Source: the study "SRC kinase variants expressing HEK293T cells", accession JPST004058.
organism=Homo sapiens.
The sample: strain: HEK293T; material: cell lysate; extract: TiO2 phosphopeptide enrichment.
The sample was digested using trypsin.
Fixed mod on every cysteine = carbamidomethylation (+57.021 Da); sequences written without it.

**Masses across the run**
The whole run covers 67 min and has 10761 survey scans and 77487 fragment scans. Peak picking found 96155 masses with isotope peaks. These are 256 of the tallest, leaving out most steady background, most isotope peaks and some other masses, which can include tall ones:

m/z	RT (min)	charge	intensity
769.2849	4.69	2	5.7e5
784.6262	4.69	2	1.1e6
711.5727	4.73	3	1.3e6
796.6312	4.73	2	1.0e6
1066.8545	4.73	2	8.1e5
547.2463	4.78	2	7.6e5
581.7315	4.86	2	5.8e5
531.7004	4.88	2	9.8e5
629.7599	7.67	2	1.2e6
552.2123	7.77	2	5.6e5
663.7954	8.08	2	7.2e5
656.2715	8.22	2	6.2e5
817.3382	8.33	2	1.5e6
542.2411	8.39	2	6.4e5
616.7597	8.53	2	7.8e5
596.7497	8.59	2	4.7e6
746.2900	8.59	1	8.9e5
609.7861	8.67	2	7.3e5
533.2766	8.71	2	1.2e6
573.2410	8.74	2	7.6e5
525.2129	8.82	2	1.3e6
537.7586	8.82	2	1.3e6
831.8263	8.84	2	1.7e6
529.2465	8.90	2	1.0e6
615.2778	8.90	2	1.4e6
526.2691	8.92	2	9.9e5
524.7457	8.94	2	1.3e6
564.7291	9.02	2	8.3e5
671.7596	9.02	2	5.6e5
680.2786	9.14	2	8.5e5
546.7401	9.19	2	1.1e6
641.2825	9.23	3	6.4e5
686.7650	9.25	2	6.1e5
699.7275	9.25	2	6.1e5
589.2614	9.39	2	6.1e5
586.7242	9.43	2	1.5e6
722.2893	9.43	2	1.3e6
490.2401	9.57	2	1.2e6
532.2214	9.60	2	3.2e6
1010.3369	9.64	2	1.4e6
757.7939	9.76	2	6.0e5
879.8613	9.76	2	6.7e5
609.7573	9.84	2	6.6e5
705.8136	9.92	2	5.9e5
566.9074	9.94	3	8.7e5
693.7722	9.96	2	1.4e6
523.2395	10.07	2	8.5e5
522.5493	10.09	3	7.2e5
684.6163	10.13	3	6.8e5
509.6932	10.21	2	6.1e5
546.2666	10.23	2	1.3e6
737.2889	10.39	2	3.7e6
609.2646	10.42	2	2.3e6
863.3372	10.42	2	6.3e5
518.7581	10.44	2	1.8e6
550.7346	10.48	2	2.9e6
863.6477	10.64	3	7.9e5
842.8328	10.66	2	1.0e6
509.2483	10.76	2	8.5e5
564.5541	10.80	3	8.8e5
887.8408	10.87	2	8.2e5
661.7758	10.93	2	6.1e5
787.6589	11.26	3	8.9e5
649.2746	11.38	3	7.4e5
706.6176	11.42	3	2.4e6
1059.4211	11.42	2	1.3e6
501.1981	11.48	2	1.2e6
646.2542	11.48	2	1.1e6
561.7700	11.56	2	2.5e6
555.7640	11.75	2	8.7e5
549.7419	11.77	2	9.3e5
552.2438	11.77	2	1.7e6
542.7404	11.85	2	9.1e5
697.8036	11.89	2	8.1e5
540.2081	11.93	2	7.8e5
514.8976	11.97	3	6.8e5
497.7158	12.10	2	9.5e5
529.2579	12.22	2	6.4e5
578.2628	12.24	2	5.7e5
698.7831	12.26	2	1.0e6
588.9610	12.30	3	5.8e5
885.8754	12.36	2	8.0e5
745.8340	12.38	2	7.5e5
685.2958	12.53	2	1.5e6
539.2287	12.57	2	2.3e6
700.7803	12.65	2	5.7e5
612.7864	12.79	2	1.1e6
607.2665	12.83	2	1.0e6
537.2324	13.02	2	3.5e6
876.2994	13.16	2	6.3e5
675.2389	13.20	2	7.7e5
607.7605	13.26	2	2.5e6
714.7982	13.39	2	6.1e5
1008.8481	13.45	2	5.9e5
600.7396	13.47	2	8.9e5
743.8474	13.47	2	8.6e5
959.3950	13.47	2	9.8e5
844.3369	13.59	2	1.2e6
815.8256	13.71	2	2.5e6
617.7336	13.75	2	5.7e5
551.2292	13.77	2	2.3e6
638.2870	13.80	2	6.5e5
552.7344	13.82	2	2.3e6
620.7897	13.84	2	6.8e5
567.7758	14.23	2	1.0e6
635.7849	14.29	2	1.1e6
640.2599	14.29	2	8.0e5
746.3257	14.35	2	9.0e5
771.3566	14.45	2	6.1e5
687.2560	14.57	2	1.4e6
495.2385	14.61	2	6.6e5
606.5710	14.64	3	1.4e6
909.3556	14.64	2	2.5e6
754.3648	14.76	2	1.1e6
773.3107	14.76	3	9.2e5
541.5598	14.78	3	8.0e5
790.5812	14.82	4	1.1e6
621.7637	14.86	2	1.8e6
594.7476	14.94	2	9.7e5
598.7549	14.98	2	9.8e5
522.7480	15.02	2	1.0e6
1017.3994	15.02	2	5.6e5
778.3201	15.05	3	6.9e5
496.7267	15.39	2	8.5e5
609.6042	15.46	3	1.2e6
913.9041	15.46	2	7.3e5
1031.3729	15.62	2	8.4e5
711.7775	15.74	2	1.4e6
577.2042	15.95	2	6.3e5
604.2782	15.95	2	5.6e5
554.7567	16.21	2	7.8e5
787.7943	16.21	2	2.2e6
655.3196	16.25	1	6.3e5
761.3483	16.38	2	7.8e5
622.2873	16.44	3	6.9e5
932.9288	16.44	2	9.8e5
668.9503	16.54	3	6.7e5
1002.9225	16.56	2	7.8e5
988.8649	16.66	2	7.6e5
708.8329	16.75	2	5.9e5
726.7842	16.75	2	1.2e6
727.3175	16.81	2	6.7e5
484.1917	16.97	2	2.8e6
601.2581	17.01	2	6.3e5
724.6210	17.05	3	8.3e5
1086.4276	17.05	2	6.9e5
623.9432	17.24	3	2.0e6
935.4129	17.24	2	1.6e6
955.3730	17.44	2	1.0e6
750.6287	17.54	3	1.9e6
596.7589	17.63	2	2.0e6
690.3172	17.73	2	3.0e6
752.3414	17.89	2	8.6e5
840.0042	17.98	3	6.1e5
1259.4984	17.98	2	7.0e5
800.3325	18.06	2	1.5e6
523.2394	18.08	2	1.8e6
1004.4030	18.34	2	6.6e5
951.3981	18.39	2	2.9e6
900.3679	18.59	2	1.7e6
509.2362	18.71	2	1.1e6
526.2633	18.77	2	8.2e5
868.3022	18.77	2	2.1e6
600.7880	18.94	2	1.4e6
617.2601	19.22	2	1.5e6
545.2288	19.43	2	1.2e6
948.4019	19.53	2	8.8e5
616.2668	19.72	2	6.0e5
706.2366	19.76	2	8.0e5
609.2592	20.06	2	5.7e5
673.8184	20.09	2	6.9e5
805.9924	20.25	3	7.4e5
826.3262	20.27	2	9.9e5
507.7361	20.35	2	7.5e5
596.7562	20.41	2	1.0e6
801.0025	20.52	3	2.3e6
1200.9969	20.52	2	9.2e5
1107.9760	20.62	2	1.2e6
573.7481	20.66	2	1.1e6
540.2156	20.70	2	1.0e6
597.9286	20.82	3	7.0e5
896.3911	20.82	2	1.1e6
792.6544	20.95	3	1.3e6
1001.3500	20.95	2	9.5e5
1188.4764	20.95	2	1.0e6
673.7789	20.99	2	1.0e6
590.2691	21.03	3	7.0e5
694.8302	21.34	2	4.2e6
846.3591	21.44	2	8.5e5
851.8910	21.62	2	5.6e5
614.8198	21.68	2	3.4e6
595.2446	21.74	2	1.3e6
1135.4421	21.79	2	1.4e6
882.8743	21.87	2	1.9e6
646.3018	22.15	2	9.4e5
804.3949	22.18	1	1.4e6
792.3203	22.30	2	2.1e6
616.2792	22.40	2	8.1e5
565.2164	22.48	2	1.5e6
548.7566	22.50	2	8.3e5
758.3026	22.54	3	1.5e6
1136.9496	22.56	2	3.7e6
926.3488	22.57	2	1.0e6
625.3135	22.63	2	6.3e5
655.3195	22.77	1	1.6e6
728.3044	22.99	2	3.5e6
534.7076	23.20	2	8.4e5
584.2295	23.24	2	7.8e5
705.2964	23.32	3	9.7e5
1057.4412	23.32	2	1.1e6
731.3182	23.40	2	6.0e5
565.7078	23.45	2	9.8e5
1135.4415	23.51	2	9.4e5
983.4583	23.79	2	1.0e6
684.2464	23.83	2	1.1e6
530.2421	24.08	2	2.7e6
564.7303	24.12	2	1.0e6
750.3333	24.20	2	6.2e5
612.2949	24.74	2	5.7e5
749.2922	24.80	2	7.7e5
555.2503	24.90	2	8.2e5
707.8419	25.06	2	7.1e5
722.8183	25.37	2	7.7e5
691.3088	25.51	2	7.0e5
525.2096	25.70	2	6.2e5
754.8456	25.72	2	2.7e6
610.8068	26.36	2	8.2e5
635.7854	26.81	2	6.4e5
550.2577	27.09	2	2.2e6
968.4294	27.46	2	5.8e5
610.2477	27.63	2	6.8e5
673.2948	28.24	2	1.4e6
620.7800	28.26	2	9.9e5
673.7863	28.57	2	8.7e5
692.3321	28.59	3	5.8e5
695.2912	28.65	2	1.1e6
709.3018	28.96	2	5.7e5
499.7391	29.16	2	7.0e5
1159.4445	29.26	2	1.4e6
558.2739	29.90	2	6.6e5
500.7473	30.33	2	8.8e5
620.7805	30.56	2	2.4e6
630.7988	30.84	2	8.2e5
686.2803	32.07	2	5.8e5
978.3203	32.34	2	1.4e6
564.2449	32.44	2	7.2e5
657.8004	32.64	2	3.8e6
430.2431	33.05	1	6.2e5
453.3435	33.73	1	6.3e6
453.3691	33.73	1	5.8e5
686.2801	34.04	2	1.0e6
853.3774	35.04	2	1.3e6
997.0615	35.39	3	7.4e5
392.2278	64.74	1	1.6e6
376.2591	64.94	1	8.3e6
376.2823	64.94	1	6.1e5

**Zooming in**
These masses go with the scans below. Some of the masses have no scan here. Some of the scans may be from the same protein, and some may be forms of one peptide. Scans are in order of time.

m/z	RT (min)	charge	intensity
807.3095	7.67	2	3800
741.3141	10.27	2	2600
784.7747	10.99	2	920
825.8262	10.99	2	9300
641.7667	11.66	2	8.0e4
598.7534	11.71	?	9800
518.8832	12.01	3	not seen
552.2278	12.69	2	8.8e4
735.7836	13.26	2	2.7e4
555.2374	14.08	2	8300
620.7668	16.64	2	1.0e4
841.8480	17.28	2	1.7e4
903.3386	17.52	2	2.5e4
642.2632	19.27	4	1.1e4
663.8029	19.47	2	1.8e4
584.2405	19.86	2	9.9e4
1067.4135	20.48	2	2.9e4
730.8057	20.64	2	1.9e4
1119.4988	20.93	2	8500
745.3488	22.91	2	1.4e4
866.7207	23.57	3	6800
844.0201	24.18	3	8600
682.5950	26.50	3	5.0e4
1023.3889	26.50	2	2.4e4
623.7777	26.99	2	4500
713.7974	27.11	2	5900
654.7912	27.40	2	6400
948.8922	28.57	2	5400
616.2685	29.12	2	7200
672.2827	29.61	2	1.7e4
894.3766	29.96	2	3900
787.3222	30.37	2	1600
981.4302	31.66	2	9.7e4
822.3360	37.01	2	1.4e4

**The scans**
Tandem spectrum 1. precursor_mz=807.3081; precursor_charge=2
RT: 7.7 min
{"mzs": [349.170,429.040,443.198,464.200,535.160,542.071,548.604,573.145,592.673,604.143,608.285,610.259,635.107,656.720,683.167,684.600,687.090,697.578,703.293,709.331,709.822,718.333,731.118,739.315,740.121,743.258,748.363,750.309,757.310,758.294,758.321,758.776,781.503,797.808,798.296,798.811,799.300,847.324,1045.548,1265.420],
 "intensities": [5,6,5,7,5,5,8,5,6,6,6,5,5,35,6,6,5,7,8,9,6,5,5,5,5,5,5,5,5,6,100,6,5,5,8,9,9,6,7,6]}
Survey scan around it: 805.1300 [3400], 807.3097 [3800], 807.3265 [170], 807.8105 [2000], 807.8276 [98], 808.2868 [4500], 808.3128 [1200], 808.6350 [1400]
Likeliest peptide: RKS[Phospho]LS[Phospho]DSESDDSK [30%] or RKSLS[Phospho]DS[Phospho]ESDDSK [15%] or RKSLS[Phospho]DSES[Phospho]DDSK [15%] or RKS[Phospho]LSDS[Phospho]ESDDSK [10%]
Interpreted peaks (top candidate):
m/z 758.321: precursor-H3PO4++
m/z 798.296: precursor-H2O++
m/z 464.200: y4
m/z 847.324: b6
m/z 1265.420: b10
m/z 349.170: y3

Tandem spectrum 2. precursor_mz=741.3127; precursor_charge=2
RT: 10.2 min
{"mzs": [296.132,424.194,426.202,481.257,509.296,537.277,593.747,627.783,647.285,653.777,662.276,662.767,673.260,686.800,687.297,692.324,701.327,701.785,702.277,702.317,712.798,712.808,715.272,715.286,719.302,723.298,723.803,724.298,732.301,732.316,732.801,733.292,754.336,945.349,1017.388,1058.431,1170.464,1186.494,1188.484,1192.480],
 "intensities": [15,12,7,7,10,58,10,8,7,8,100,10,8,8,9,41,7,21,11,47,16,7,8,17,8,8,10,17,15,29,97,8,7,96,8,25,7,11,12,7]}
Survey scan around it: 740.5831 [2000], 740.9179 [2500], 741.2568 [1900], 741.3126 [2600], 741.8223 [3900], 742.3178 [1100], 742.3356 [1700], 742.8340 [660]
Likeliest peptide: GTHQLY[Phospho]STSHDR [99%]
Interpreted peaks:
m/z 662.276: y10++
m/z 732.801: precursor-NH3++
m/z 945.349: y7
m/z 537.277: b5
m/z 702.317: y6
m/z 692.324: precursor-H3PO4++
m/z 1058.431: y8
m/z 712.798: y11++
m/z 732.301: precursor-H2O++
m/z 296.132: b3
m/z 424.194: b4
m/z 1186.494: y9
m/z 593.747: y9++
m/z 1192.480: b10

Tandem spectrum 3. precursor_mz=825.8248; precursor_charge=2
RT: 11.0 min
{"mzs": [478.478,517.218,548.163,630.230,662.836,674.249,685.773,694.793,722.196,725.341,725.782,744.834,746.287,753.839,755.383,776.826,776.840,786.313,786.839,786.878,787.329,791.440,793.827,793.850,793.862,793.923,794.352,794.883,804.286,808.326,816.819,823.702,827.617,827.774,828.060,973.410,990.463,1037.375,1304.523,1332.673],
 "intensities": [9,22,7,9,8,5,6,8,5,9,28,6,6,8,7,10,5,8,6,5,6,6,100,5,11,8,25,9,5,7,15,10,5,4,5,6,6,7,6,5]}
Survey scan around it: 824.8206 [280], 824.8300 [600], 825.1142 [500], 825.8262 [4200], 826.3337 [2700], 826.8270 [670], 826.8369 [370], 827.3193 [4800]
Likeliest peptide: AECRPAASENY[Phospho]M[Oxidation]R [60%] or AECRPAAS[Phospho]ENYM[Oxidation]R [30%]
Interpreted peaks (top candidate):
m/z 793.827: precursor-CH4SO++
m/z 725.782: y11++
m/z 517.218: b4
m/z 816.819: precursor-H2O++
m/z 548.163: y3-NH3
m/z 1037.375: y8
m/z 776.840: precursor-H3PO4++

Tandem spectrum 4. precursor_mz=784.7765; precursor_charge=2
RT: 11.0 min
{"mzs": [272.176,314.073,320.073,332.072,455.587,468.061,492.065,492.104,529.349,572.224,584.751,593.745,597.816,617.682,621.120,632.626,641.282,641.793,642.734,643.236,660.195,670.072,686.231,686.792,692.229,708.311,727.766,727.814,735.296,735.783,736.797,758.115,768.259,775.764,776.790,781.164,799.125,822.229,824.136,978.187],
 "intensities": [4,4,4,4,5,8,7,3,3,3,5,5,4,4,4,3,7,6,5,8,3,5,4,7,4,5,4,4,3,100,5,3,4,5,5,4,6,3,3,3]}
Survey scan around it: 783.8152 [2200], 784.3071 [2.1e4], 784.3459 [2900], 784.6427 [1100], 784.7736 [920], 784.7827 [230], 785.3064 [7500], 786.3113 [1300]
Likeliest peptide: SVS[Phospho]CS[Phospho]DEDEKPR [45%] or S[Phospho]VSCS[Phospho]DEDEKPR [10%] or S[Phospho]VS[Phospho]CSDEDEKPR [5%]
Interpreted peaks (top candidate):
m/z 735.783: precursor-H3PO4++
m/z 775.764: precursor-H2O++
m/z 642.734: y10-H3PO4++
m/z 272.176: y2

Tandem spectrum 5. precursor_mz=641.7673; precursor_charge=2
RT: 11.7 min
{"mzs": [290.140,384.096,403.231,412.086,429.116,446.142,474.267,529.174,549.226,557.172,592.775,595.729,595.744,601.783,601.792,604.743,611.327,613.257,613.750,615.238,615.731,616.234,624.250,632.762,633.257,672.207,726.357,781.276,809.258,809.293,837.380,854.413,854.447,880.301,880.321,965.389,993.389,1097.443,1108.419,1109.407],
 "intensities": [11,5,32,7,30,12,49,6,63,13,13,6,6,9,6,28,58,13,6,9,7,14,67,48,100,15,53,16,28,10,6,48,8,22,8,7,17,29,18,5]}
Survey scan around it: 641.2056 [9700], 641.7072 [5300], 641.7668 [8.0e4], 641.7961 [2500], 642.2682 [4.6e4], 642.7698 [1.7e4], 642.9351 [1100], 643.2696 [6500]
Likeliest peptide: GQY[Phospho]QDHAIDR [99%]
Interpreted peaks:
m/z 633.257: precursor-NH3++
m/z 549.226: y8++
m/z 611.327: y5
m/z 726.357: y6
m/z 474.267: y4
m/z 854.413: y7
m/z 632.762: precursor-H2O++
m/z 403.231: y3
m/z 429.116: b3
m/z 1097.443: y8
m/z 604.743: y9-NH3++
m/z 809.258: b6
m/z 880.301: b7
m/z 1108.419: b9
m/z 993.389: b8
m/z 672.207: b5
m/z 592.775: precursor-H3PO4++
m/z 613.257: y9++
m/z 557.172: b4
m/z 290.140: y2
m/z 965.389: a8
m/z 412.086: b3-NH3
m/z 837.380: y7-NH3

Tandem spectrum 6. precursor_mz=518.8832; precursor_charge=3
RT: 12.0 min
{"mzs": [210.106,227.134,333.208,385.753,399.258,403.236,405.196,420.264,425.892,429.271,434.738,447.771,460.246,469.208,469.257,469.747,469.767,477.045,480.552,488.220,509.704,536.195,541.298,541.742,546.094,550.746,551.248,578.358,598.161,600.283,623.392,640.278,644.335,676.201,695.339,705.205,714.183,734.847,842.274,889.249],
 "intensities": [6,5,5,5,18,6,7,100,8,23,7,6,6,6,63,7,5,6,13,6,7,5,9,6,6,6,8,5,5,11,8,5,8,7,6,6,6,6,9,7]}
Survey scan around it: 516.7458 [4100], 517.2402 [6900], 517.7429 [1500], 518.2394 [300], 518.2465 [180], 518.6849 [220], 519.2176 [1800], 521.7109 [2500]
Likeliest peptide: QEVES[Phospho]EEEKPDR [90%]
Interpreted peaks:
m/z 600.283: y10-H3PO4++
m/z 644.335: y5
m/z 551.248: y9-H3PO4++ isotope
m/z 550.746: y9-H3PO4++

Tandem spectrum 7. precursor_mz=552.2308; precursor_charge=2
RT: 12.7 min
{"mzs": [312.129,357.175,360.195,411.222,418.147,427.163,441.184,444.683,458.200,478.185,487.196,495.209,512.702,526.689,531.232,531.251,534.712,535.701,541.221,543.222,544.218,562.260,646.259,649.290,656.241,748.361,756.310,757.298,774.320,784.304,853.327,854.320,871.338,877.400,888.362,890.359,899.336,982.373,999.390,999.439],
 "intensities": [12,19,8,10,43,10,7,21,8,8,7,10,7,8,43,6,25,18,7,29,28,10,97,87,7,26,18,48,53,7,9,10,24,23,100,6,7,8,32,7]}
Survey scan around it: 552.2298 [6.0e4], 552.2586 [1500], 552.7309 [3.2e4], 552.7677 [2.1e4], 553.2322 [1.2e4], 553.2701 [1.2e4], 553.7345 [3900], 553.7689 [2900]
Likeliest peptide: NTNQDIY[Phospho]R [99%]
Interpreted peaks:
m/z 888.362: y6
m/z 646.259: y4
m/z 774.320: y5
m/z 757.298: y5-NH3
m/z 418.147: y2
m/z 531.232: y3
m/z 543.222: precursor-H2O++
m/z 871.338: y6-NH3
m/z 444.683: y6++
m/z 357.175: int QDI
m/z 756.310: y5-H2O
m/z 312.129: b3-H2O
m/z 495.209: y7++
m/z 458.200: b4

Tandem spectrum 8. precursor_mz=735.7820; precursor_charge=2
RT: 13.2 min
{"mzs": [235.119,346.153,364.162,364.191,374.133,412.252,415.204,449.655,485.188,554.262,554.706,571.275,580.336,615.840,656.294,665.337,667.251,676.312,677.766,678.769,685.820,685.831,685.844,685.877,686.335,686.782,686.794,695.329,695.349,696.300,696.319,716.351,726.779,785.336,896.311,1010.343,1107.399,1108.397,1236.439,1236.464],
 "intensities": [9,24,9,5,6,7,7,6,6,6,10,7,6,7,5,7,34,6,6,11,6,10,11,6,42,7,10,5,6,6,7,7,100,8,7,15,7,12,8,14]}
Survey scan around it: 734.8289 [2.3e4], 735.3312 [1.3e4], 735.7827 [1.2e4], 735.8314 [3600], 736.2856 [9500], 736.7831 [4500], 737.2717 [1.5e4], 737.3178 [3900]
Likeliest peptide: HPEPGGSCVY[Phospho]CK [90%]
Interpreted peaks:
m/z 726.779: precursor-H2O++
m/z 667.251: y11++
m/z 346.153: b3-H2O
m/z 1010.343: y8
m/z 686.794: precursor-H3PO4++
m/z 364.162: b3
m/z 235.119: b2
m/z 1236.439: y10
m/z 896.311: y6
m/z 1107.399: y9

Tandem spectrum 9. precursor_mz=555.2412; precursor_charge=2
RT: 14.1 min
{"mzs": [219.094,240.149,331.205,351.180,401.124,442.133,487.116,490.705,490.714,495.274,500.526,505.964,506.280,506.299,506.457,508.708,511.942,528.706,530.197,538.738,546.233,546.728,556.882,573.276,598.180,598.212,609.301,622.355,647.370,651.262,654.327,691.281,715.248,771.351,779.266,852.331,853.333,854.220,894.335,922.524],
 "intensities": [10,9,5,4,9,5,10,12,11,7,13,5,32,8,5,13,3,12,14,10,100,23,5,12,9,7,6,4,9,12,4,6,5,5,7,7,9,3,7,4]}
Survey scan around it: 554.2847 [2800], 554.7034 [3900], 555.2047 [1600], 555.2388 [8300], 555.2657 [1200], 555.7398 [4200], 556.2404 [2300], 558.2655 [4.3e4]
Likeliest peptide: EKY[Phospho]DYVGR [95%]
Interpreted peaks:
m/z 546.233: precursor-H2O++
m/z 546.728: precursor-NH3++
m/z 490.714: y7++
m/z 852.331: y6
m/z 779.266: b5
m/z 609.301: y5

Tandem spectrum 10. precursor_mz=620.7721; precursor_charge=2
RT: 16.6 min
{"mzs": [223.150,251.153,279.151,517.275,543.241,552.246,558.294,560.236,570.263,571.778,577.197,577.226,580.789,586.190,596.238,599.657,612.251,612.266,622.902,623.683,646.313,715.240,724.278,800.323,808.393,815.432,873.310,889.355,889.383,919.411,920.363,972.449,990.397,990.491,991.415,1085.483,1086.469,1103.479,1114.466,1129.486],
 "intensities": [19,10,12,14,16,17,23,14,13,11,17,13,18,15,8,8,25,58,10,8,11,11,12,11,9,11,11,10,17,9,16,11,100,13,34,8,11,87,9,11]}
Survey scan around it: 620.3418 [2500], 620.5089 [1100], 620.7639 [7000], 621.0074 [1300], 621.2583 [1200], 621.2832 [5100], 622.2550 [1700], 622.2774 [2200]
Likeliest peptide: HLTY[Phospho]ENVER [99%]
Interpreted peaks:
m/z 990.397: y7
m/z 1103.479: y8
m/z 612.251: precursor-NH3++
m/z 552.246: y8++
m/z 920.363: b7-NH3
m/z 543.241: y8-H2O++
m/z 586.190: int Y[Phospho]ENV
m/z 517.275: y4
m/z 577.226: b4-H2O
m/z 724.278: b5
m/z 571.778: precursor-H3PO4++
m/z 1086.469: y8-NH3
m/z 646.313: y5
m/z 251.153: b2
m/z 889.355: y6
m/z 1085.483: y8-H2O

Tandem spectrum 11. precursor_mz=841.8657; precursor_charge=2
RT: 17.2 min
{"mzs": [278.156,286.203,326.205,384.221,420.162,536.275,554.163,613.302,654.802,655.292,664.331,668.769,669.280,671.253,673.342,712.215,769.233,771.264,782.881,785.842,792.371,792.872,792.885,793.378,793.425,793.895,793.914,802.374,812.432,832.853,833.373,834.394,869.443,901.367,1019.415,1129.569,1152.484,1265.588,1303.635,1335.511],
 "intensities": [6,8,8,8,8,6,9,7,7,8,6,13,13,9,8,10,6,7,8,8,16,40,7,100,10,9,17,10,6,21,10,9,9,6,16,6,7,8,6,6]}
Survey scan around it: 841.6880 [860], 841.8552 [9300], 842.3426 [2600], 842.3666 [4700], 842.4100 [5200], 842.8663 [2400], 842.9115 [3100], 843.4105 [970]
Likeliest peptide: YLATSQPRPDSSGS[Phospho]H [80%] or YLATSQPRPDS[Phospho]SGSH [5%] or YLATSQPRPDSS[Phospho]GSH [5%]
Interpreted peaks (top candidate):
m/z 792.872: precursor-H3PO4++
m/z 832.853: precursor-H2O++
m/z 554.163: y5
m/z 654.802: y13-H3PO4++
m/z 536.275: b5
m/z 1129.569: b10
m/z 664.331: b6
m/z 1303.635: b12

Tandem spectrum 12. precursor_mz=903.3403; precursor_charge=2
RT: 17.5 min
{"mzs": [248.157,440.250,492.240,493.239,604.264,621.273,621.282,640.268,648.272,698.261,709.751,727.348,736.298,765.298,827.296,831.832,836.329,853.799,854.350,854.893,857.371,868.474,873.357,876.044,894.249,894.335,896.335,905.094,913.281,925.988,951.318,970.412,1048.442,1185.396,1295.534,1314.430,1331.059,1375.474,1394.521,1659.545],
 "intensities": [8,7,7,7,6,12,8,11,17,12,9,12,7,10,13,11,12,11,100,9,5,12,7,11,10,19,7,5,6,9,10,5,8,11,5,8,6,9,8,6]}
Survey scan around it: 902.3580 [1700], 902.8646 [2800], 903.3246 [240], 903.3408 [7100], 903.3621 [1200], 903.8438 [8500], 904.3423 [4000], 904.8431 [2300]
Likeliest peptide: PGEEPS[Phospho]EYTDEEDTK [60%] or PGEEPSEYT[Phospho]DEEDTK [10%] or PGEEPSEY[Phospho]TDEEDTK [5%]
Interpreted peaks (top candidate):
m/z 854.350: precursor-H3PO4++
m/z 894.335: precursor-H2O++
m/z 648.272: y11-H3PO4++
m/z 621.273: y5
m/z 1185.396: b10
m/z 951.318: b8-H2O
m/z 1375.474: y11-H2O
m/z 1314.430: b11
m/z 248.157: y2
m/z 492.240: y4
m/z 736.298: y6
m/z 1659.545: b14
m/z 1295.534: y11-H3PO4

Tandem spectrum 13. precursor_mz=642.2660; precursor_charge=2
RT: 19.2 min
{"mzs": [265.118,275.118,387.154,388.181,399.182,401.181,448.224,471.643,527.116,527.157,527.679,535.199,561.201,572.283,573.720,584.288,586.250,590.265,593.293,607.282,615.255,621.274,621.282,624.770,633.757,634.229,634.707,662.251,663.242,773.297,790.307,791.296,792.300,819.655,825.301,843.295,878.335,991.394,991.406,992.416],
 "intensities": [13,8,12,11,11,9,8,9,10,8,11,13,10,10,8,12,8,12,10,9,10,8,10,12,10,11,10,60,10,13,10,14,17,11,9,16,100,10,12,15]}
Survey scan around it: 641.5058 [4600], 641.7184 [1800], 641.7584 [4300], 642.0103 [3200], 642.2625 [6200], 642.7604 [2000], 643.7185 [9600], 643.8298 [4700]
Likeliest peptide: EYLSETY[Phospho]GNK [99%]
Interpreted peaks:
m/z 878.335: y7
m/z 662.251: y5
m/z 791.296: y6
m/z 773.297: y6-H2O
m/z 265.118: a2
m/z 387.154: y6-H2O++
m/z 991.406: y8
m/z 388.181: b3-H2O
m/z 561.201: y4
m/z 633.757: precursor-NH3++

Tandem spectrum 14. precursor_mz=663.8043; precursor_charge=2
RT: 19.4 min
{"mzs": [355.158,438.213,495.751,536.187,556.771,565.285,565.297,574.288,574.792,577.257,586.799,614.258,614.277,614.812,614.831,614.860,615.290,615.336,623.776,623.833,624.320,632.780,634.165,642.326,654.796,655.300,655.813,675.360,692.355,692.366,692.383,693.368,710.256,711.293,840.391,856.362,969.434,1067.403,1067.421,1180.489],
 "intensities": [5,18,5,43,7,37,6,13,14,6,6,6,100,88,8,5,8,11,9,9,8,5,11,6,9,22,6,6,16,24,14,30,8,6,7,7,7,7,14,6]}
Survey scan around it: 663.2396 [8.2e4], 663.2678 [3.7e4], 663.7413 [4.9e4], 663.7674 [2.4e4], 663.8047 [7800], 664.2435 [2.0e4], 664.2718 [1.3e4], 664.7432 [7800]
Likeliest peptide: GRS[Phospho]AEEVEEIK [99%]
Interpreted peaks:
m/z 614.812: precursor-H3PO4++
m/z 655.300: precursor-NH3++
m/z 438.213: y7++
m/z 654.796: precursor-H2O++
m/z 710.256: b6
m/z 1067.403: b9
m/z 969.434: b9-H3PO4
m/z 840.391: b8-H3PO4
m/z 1180.489: b10

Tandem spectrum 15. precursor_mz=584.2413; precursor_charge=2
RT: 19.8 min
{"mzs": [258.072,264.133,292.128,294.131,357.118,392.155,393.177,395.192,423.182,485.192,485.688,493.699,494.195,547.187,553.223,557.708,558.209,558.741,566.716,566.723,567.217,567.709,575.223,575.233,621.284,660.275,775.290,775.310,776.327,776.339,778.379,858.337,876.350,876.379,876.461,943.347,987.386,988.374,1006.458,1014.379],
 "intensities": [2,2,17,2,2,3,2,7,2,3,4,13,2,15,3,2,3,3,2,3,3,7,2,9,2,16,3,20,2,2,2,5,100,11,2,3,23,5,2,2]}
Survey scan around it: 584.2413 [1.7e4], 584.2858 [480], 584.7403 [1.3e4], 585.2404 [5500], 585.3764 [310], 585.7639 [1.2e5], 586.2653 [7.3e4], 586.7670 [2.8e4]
Likeliest peptide: YQTDLY[Phospho]ER [99%]
Interpreted peaks:
m/z 876.350: y6
m/z 987.386: y7-NH3
m/z 775.310: y5
m/z 292.128: b2
m/z 660.275: y4
m/z 547.187: y3
m/z 493.699: y7-H2O++
m/z 575.233: precursor-H2O++
m/z 858.337: y6-H2O
m/z 393.177: b3
m/z 494.195: y7-NH3++
m/z 264.133: a2
m/z 621.284: b5
m/z 357.118: int LY[Phospho]

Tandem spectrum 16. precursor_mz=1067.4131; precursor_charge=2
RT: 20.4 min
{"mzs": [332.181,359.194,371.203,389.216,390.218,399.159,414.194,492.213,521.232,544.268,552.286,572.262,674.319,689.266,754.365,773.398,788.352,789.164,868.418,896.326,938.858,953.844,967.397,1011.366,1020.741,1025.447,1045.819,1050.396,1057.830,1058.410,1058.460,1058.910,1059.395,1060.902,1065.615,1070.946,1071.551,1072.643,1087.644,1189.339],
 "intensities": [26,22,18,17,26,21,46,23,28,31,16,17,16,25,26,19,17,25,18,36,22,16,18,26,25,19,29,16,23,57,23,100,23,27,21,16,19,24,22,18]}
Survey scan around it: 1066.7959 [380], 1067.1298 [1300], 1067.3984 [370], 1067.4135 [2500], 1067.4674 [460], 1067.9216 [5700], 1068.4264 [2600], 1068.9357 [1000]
Likeliest peptide: IGGDAGTSLNS[Phospho]NDYGY[Phospho]GGQK [35%] or IGGDAGTS[Phospho]LNSNDYGY[Phospho]GGQK [20%] or IGGDAGTSLNS[Phospho]NDY[Phospho]GYGGQK [10%] or IGGDAGTSLNSNDY[Phospho]GY[Phospho]GGQK [10%]
Interpreted peaks (top candidate):
m/z 1058.910: precursor-NH3++
m/z 1058.410: precursor-H2O++
m/z 414.194: b5
m/z 896.326: y16++
m/z 544.268: a7
m/z 754.365: b9-H2O
m/z 689.266: y6
m/z 868.418: b10-H2O
m/z 371.203: y4-H2O
m/z 389.216: y4
m/z 572.262: b7
m/z 953.844: y17++

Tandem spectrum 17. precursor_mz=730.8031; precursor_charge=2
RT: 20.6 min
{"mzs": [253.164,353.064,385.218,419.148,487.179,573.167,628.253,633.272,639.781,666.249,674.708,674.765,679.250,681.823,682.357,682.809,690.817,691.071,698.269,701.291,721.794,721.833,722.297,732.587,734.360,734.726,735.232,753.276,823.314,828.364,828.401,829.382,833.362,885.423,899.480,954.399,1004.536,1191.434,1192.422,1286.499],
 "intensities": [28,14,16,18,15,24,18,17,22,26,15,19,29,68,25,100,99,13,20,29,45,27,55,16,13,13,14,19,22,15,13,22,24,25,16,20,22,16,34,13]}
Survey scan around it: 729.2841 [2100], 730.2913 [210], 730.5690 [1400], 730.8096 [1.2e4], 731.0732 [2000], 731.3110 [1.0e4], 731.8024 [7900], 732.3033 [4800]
Likeliest peptide: IRDY[Phospho]SLSGAY[Phospho]R [85%] or IRDY[Phospho]SLS[Phospho]GAYR [10%]
Interpreted peaks (top candidate):
m/z 681.823: precursor-H3PO4++
m/z 722.297: precursor-NH3++
m/z 721.794: precursor-H2O++
m/z 253.164: b2-NH3
m/z 833.362: y7
m/z 954.399: b8-H2O
m/z 698.269: b5-NH3
m/z 628.253: b4
m/z 385.218: b3
m/z 1191.434: y9
m/z 828.364: b6
m/z 1286.499: b10

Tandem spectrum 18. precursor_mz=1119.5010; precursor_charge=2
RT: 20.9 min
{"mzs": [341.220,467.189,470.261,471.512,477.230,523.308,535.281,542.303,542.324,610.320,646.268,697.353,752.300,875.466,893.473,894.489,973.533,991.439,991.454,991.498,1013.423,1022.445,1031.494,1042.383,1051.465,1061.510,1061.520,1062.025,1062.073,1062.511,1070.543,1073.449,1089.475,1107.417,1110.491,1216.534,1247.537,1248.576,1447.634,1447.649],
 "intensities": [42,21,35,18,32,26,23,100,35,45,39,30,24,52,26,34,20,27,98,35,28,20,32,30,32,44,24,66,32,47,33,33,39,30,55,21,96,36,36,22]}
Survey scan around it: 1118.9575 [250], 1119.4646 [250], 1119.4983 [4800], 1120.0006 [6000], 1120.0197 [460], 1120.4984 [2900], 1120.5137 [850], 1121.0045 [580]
Likeliest peptide: VLQEAS[Phospho]SPVPQETNSNTDNK [55%] or VLQEASS[Phospho]PVPQETNSNTDNK [30%]
Interpreted peaks (top candidate):
m/z 991.454: b9
m/z 1247.537: y11
m/z 1110.491: precursor-H2O++
m/z 610.320: b6-H3PO4
m/z 341.220: b3
m/z 470.261: b4
m/z 477.230: y4
m/z 697.353: b7-H3PO4
m/z 1013.423: y18++
m/z 893.473: b9-H3PO4
m/z 1022.445: y9

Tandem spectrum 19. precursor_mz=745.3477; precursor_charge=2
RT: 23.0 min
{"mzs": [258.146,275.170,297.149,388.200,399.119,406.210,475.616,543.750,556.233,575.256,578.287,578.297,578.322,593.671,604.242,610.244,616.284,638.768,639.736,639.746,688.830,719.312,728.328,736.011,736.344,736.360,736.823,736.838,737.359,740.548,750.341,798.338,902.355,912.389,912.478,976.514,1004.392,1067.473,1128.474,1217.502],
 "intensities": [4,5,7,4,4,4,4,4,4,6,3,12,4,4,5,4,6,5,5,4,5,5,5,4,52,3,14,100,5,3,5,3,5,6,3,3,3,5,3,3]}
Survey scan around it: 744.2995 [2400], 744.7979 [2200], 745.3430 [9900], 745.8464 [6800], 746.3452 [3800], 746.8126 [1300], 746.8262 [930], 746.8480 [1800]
Likeliest peptide: QRY[Phospho]VLGDTAMQK [90%]
Interpreted peaks:
m/z 736.344: precursor-H2O++
m/z 736.823: precursor-NH3++
m/z 578.297: y5
m/z 912.389: b7
m/z 750.341: y7
m/z 275.170: y2
m/z 258.146: y2-NH3
m/z 406.210: y3
m/z 388.200: y3-H2O

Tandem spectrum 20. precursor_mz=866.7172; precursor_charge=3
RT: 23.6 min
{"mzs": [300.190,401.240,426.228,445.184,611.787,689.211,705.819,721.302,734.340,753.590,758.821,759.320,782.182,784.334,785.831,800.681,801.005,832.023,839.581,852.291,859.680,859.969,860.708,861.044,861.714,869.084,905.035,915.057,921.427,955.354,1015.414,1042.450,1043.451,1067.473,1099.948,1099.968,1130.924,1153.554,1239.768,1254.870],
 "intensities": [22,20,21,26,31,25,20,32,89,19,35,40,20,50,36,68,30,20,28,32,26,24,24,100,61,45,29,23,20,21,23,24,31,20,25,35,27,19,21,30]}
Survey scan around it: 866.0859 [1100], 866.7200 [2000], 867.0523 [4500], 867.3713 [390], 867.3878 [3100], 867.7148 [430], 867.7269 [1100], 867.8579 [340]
Likeliest peptide: VVTTNY[Phospho]KPVANHQY[Phospho]NIEYER [65%] or VVTTNY[Phospho]KPVANHQYNIEY[Phospho]ER [15%] or VVTTNYKPVANHQY[Phospho]NIEY[Phospho]ER [10%]
Interpreted peaks (top candidate):
m/z 861.044: precursor-NH3+++
m/z 800.681: y18+++
m/z 759.320: y11++ isotope
m/z 758.821: y11++
m/z 860.708: precursor-H2O+++
m/z 1042.450: y15++
m/z 300.190: b3
m/z 401.240: b4
m/z 1153.554: b10

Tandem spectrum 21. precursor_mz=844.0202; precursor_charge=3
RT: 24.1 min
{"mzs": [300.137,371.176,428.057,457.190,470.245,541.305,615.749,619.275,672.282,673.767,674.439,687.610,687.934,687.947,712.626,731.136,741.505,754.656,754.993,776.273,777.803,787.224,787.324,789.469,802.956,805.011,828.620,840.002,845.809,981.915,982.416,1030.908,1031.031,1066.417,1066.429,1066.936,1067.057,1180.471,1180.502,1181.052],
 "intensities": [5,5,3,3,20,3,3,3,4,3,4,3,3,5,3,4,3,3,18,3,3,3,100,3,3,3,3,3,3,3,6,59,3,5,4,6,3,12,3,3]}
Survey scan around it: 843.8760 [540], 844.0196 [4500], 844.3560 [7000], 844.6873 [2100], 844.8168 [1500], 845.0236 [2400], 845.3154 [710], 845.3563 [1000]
Likeliest peptide: AVPMAPAPAS[Phospho]PGSSNDSSARS[Phospho]QER [10%] or AVPMAPAPASPGSSNDS[Phospho]SARS[Phospho]QER [5%] or AVPMAPAPASPGSSNDSS[Phospho]ARS[Phospho]QER [5%] or AVPMAPAPASPGSSNDS[Phospho]S[Phospho]ARSQER [5%]
Interpreted peaks (top candidate):
m/z 1030.908: y19++
m/z 470.245: b5
m/z 1180.471: y22++
m/z 1066.936: y20++ isotope
m/z 982.416: y8-H2O
m/z 300.137: int PMA
m/z 371.176: int MAPA
m/z 1066.429: y20++
m/z 981.915: y19-H3PO4++

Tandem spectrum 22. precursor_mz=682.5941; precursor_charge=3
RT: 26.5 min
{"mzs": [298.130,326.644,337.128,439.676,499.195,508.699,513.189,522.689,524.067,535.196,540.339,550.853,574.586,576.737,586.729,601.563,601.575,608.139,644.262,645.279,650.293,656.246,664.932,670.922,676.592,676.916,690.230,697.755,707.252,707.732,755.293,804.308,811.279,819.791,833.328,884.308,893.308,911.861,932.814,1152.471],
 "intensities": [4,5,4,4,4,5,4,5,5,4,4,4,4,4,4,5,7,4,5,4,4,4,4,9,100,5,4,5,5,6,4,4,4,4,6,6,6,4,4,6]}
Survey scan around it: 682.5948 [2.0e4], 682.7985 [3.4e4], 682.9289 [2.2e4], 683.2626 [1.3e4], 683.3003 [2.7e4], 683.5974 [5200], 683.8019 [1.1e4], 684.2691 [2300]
Likeliest peptide: EDHGRGY[Phospho]FEY[Phospho]IEENK [90%]
Interpreted peaks:
m/z 676.592: precursor-H2O+++
m/z 884.308: b13-H2O++
m/z 893.308: b13++
m/z 707.732: b10++
m/z 676.916: precursor-NH3+++
m/z 326.644: b6++
m/z 697.755: y9++
m/z 513.189: b8-NH3++
m/z 298.130: b5++
m/z 819.791: b12-H2O++
m/z 804.308: y11++

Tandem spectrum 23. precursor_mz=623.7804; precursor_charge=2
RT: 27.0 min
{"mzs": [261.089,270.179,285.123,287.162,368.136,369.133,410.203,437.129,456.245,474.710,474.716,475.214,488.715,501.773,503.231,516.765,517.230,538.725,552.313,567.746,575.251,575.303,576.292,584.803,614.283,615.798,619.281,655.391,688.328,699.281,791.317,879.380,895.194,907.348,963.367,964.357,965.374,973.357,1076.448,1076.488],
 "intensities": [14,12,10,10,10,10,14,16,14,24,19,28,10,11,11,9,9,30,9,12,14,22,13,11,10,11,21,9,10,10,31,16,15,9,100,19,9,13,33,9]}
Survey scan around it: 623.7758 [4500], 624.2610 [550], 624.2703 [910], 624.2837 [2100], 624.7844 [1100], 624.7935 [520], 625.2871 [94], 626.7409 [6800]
Likeliest peptide: AVIGDIY[Phospho]QCK [90%]
Interpreted peaks:
m/z 963.367: y7
m/z 1076.448: y8
m/z 791.317: y5
m/z 538.725: y8++
m/z 456.245: b5
m/z 270.179: int VIG

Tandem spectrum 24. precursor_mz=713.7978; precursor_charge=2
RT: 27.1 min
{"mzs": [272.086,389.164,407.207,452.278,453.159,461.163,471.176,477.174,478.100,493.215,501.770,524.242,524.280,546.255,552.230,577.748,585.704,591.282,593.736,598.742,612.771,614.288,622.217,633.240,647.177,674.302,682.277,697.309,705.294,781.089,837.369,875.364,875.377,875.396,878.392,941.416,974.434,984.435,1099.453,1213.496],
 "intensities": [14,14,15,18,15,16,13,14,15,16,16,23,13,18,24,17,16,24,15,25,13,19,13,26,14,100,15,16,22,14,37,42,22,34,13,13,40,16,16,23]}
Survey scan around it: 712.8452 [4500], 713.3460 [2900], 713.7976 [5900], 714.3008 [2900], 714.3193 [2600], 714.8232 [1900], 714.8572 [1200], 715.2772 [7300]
Likeliest peptide: SDSYVELSQY[Phospho]R [85%]
Interpreted peaks:
m/z 875.364: y6
m/z 974.434: y7
m/z 633.240: y4
m/z 552.230: b5
m/z 453.159: b4
m/z 272.086: b3-H2O
m/z 612.771: y9++

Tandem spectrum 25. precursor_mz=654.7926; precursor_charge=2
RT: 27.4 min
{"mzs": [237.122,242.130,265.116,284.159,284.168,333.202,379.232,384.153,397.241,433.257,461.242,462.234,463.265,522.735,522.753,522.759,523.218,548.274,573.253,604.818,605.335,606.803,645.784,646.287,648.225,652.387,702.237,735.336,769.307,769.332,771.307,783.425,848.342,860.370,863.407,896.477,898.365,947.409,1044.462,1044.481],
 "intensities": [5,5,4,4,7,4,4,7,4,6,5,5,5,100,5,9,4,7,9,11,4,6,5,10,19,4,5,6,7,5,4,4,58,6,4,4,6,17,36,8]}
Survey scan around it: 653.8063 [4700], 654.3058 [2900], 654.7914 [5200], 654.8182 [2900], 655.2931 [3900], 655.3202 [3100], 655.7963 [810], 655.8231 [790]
Likeliest peptide: YTPVSIY[Phospho]EEK [99%]
Interpreted peaks:
m/z 522.735: y8++
m/z 848.342: y6
m/z 1044.462: y8
m/z 648.225: y4
m/z 947.409: y7
m/z 573.253: y9++
m/z 548.274: b5
m/z 237.122: a2
m/z 461.242: b4
m/z 645.784: precursor-H2O++
m/z 284.159: int PVS
m/z 265.116: b2
m/z 397.241: int PVSI

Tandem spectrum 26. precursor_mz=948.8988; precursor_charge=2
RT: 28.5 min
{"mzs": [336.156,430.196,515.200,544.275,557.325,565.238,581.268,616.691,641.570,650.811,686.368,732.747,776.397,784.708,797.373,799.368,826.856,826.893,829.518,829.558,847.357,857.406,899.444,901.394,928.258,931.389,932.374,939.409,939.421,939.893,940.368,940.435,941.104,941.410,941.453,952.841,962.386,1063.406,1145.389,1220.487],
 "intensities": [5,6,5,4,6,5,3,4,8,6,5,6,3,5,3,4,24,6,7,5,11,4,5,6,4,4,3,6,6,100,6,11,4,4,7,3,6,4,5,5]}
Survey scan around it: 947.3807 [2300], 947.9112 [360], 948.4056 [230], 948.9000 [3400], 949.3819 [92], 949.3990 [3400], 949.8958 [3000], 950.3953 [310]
Likeliest peptide: EDPNRLY[Phospho]Y[Phospho]EPAELK [60%]
Interpreted peaks:
m/z 939.893: precursor-H2O++
m/z 826.856: y12++
m/z 940.368: precursor-NH3++
m/z 557.325: y5
m/z 686.368: y6

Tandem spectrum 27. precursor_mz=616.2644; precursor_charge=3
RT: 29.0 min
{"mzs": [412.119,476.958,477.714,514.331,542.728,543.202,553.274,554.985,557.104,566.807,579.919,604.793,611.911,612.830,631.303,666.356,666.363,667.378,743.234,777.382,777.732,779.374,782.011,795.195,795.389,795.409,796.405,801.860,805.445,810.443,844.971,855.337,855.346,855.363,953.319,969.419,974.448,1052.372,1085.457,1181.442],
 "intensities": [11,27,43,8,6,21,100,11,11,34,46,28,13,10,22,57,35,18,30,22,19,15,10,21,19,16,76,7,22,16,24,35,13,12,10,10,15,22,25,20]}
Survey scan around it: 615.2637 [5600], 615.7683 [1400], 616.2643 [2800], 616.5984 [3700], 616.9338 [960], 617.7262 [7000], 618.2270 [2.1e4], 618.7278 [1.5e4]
Likeliest peptide: ALRS[Phospho]DSY[Phospho]VELSQYR [45%] or ALRSDS[Phospho]Y[Phospho]VELSQYR [25%] or ALRS[Phospho]DS[Phospho]YVELSQYR [20%]
Interpreted peaks (top candidate):
m/z 553.274: y4
m/z 666.356: y5
m/z 477.714: b8-H3PO4++
m/z 855.337: b7-H3PO4
m/z 777.382: y6-H2O
m/z 1052.372: b8
m/z 1181.442: b9
m/z 795.409: y6
m/z 953.319: b7

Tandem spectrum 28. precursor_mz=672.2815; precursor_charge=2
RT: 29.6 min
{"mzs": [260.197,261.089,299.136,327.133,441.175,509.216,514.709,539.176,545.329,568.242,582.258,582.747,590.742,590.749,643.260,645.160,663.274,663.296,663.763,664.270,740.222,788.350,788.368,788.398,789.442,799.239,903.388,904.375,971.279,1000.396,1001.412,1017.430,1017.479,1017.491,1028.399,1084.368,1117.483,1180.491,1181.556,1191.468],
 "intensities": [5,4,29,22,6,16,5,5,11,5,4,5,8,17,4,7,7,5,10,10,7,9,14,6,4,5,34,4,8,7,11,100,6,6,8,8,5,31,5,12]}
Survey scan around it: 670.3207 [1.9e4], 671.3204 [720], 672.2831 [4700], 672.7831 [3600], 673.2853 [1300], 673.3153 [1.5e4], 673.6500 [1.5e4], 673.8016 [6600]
Likeliest peptide: YYNDY[Phospho]GDIIK [99%]
Interpreted peaks:
m/z 1017.430: y8
m/z 903.388: y7
m/z 1180.491: y9
m/z 299.136: a2
m/z 327.133: b2
m/z 590.749: y9++
m/z 509.216: y8++
m/z 788.368: y6
m/z 545.329: y5
m/z 664.270: precursor-NH3++ isotope
m/z 663.763: precursor-NH3++
m/z 1084.368: b8
m/z 971.279: b7
m/z 1000.396: y8-NH3
m/z 663.274: precursor-H2O++
m/z 441.175: b3
m/z 539.176: b4-NH3
m/z 799.239: b5
m/z 260.197: y2

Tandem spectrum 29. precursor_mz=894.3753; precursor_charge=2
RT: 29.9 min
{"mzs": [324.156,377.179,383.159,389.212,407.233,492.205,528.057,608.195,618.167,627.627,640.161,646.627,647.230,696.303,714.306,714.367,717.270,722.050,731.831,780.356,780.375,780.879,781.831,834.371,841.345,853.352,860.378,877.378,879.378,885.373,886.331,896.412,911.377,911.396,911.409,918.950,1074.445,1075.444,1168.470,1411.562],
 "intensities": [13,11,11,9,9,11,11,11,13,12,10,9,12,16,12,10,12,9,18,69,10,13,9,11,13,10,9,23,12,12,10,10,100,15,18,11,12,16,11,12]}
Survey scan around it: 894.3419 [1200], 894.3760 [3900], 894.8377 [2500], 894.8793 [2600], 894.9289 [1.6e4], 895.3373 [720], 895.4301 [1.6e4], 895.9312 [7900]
Likeliest peptide: GFATSSYYPPAGGGY[Phospho]GR [90%]
Interpreted peaks:
m/z 911.377: y9
m/z 877.378: b8
m/z 696.303: b7-H2O
m/z 885.373: precursor-H2O++
m/z 714.306: b7
m/z 1074.445: y10
m/z 717.270: y7
m/z 1411.562: y13
m/z 377.179: b4

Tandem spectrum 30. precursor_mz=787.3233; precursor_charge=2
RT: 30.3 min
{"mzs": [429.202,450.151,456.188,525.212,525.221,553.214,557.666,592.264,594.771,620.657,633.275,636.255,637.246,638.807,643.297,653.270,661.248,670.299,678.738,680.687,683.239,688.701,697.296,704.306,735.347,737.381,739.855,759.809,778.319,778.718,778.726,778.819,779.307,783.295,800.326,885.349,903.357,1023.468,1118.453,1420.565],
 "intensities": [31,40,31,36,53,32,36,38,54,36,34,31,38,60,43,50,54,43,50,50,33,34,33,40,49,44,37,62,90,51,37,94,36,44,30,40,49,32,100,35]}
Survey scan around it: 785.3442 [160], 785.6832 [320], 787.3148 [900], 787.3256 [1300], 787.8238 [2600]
Likeliest peptide: GPDWNTELY[Phospho]NER [90%]
Interpreted peaks:
m/z 1118.453: y8
m/z 778.819: precursor-NH3++
m/z 778.319: precursor-H2O++
m/z 653.270: b6-H2O
m/z 903.357: y6
m/z 783.295: b7-NH3
m/z 885.349: y6-H2O
m/z 553.214: b5-NH3
m/z 456.188: b4
m/z 800.326: b7

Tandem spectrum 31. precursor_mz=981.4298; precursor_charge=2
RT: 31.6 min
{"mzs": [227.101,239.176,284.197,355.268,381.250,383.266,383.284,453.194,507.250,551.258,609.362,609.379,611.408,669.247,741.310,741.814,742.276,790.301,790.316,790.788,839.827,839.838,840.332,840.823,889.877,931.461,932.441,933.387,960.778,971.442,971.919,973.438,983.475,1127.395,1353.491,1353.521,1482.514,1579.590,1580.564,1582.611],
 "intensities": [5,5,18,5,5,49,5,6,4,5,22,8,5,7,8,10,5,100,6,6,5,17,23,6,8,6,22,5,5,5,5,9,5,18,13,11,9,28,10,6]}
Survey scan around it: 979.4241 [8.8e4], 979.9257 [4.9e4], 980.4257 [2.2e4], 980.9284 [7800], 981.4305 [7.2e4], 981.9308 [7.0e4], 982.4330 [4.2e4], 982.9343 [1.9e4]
Likeliest peptide: ALVVPEPEPDS[Phospho]DSNQER [50%] or ALVVPEPEPDSDS[Phospho]NQER [40%]
Interpreted peaks (top candidate):
m/z 790.301: y13++
m/z 383.266: b4
m/z 1579.590: y13
m/z 609.362: b6
m/z 932.441: precursor-H3PO4++
m/z 284.197: b3
m/z 1127.395: y9
m/z 839.838: y14++
m/z 1353.491: y11
m/z 741.814: y13-H3PO4++ isotope
m/z 1482.514: y12
m/z 741.310: y13-H3PO4++
m/z 355.268: a4
m/z 227.101: int PE

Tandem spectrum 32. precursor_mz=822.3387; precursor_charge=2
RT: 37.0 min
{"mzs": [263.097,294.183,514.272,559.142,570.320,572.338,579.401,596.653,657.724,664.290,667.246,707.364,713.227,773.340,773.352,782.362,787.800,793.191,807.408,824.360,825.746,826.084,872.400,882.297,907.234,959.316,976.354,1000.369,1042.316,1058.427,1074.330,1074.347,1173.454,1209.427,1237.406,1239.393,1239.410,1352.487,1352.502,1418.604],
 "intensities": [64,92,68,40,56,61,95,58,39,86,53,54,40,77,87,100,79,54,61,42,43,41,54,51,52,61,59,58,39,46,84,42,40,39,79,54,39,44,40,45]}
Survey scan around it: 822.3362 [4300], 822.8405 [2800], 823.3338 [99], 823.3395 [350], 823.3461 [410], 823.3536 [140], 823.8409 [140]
Likeliest peptide: [Acetyl]-GTRDDEY[Phospho]DYLFK [85%]
Interpreted peaks:
m/z 294.183: y2
m/z 773.352: precursor-H3PO4++
m/z 1237.406: b9
m/z 959.316: b7
m/z 570.320: y4
m/z 667.246: b10-NH3++
m/z 1074.347: b8

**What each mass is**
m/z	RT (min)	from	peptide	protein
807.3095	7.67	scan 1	RKS[Phospho]LS[Phospho]DSESDDSK (only a guess)	CBX3, if the peptide is right
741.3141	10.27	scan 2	GTHQLY[Phospho]STSHDR	RRP9
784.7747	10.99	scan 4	SVS[Phospho]CS[Phospho]DEDEKPR (only a guess)	EMSY, if the peptide is right
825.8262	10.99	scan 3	AECRPAASENY[Phospho]M[Oxidation]R (site uncertain)	GTF2F2
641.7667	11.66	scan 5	GQY[Phospho]QDHAIDR	SAFB2
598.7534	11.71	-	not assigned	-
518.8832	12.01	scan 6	QEVES[Phospho]EEEKPDR	KAT14
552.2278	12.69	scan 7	NTNQDIY[Phospho]R	PPIL4
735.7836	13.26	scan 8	HPEPGGSCVY[Phospho]CK	ZFHX4 (or a close relative)
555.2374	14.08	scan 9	EKY[Phospho]DYVGR	PGRMC2
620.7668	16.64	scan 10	HLTY[Phospho]ENVER	RAB11B (or a close relative)
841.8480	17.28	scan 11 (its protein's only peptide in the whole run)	YLATSQPRPDSSGS[Phospho]H (site uncertain)	TTYH3 (rests on one peptide)
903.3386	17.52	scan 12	PGEEPS[Phospho]EYTDEEDTK (uncertain)	PGRMC2, if the peptide is right
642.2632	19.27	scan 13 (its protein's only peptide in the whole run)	EYLSETY[Phospho]GNK	TFEB (rests on one peptide)
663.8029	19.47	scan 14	GRS[Phospho]AEEVEEIK	PPIL4
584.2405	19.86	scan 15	YQTDLY[Phospho]ER	PPIL4
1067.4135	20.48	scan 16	IGGDAGTSLNS[Phospho]NDYGY[Phospho]GGQK (only a guess)	FUBP1, if the peptide is right
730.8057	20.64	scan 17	IRDY[Phospho]SLSGAY[Phospho]R (site uncertain)	PUS7
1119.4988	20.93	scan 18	VLQEAS[Phospho]SPVPQETNSNTDNK (site uncertain)	ZFHX4
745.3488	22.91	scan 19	QRY[Phospho]VLGDTAMQK	UBA6
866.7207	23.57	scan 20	VVTTNY[Phospho]KPVANHQY[Phospho]NIEYER (site uncertain)	GTF2F2
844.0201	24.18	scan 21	AVPMAPAPAS[Phospho]PGSSNDSSARS[Phospho]QER (only a guess)	MAP1S, if the peptide is right
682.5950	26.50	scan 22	EDHGRGY[Phospho]FEY[Phospho]IEENK	HNRNPU
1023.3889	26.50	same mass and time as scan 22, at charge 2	EDHGRGY[Phospho]FEY[Phospho]IEENK	HNRNPU
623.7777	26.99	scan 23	AVIGDIY[Phospho]QCK	ZFHX4
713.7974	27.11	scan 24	SDSYVELSQY[Phospho]R	NCBP2
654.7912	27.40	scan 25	YTPVSIY[Phospho]EEK	KAT14
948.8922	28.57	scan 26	EDPNRLY[Phospho]Y[Phospho]EPAELK (uncertain)	PHKA1, if the peptide is right
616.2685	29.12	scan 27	ALRS[Phospho]DSY[Phospho]VELSQYR (site uncertain)	NCBP2
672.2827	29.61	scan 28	YYNDY[Phospho]GDIIK	STAG2 (or a close relative)
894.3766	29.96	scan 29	GFATSSYYPPAGGGY[Phospho]GR	HOXB6
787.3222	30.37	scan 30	GPDWNTELY[Phospho]NER	PHKA1
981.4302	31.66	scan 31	ALVVPEPEPDS[Phospho]DSNQER (site uncertain)	RNF20
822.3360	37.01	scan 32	[Acetyl]-GTRDDEY[Phospho]DYLFK	RAB11B (or a close relative)

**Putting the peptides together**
- Scans 3 and 20: 2 peptides of General transcription factor IIF subunit 2 (GTF2F2, P13984). These scans cover residues 114-126 and 148-167 of its 249 residues.
- Scans 6 and 25: 2 peptides of Cysteine-rich protein 2-binding protein (KAT14, Q9H8E8). These scans cover residues 412-423 and 460-469 of its 782 residues.
- Scans 7, 14 and 15: 3 peptides of Peptidyl-prolyl cis-trans isomerase-like 4 (PPIL4, Q8WUA2). These scans cover residues 202-212, 406-413 and 461-468 of its 492 residues.
- Scans 8, 18 and 23: 3 peptides of Zinc finger homeobox protein 4 (ZFHX4, Q86UP3). These scans cover residues 667-678, 911-920 and 1527-1546 of its 3567 residues. 1 of the peptides could also come from a close relative.
- Scans 10 and 32: 2 peptides of Ras-related protein Rab-11B (RAB11B, Q15907). These scans cover residues 2-13 and 96-104 of its 218 residues. Each could also come from a close relative.
- Scans 24 and 27: 2 peptides of Nuclear cap-binding protein subunit 2 (NCBP2, P52298). These scans cover residues 8-21 of its 156 residues.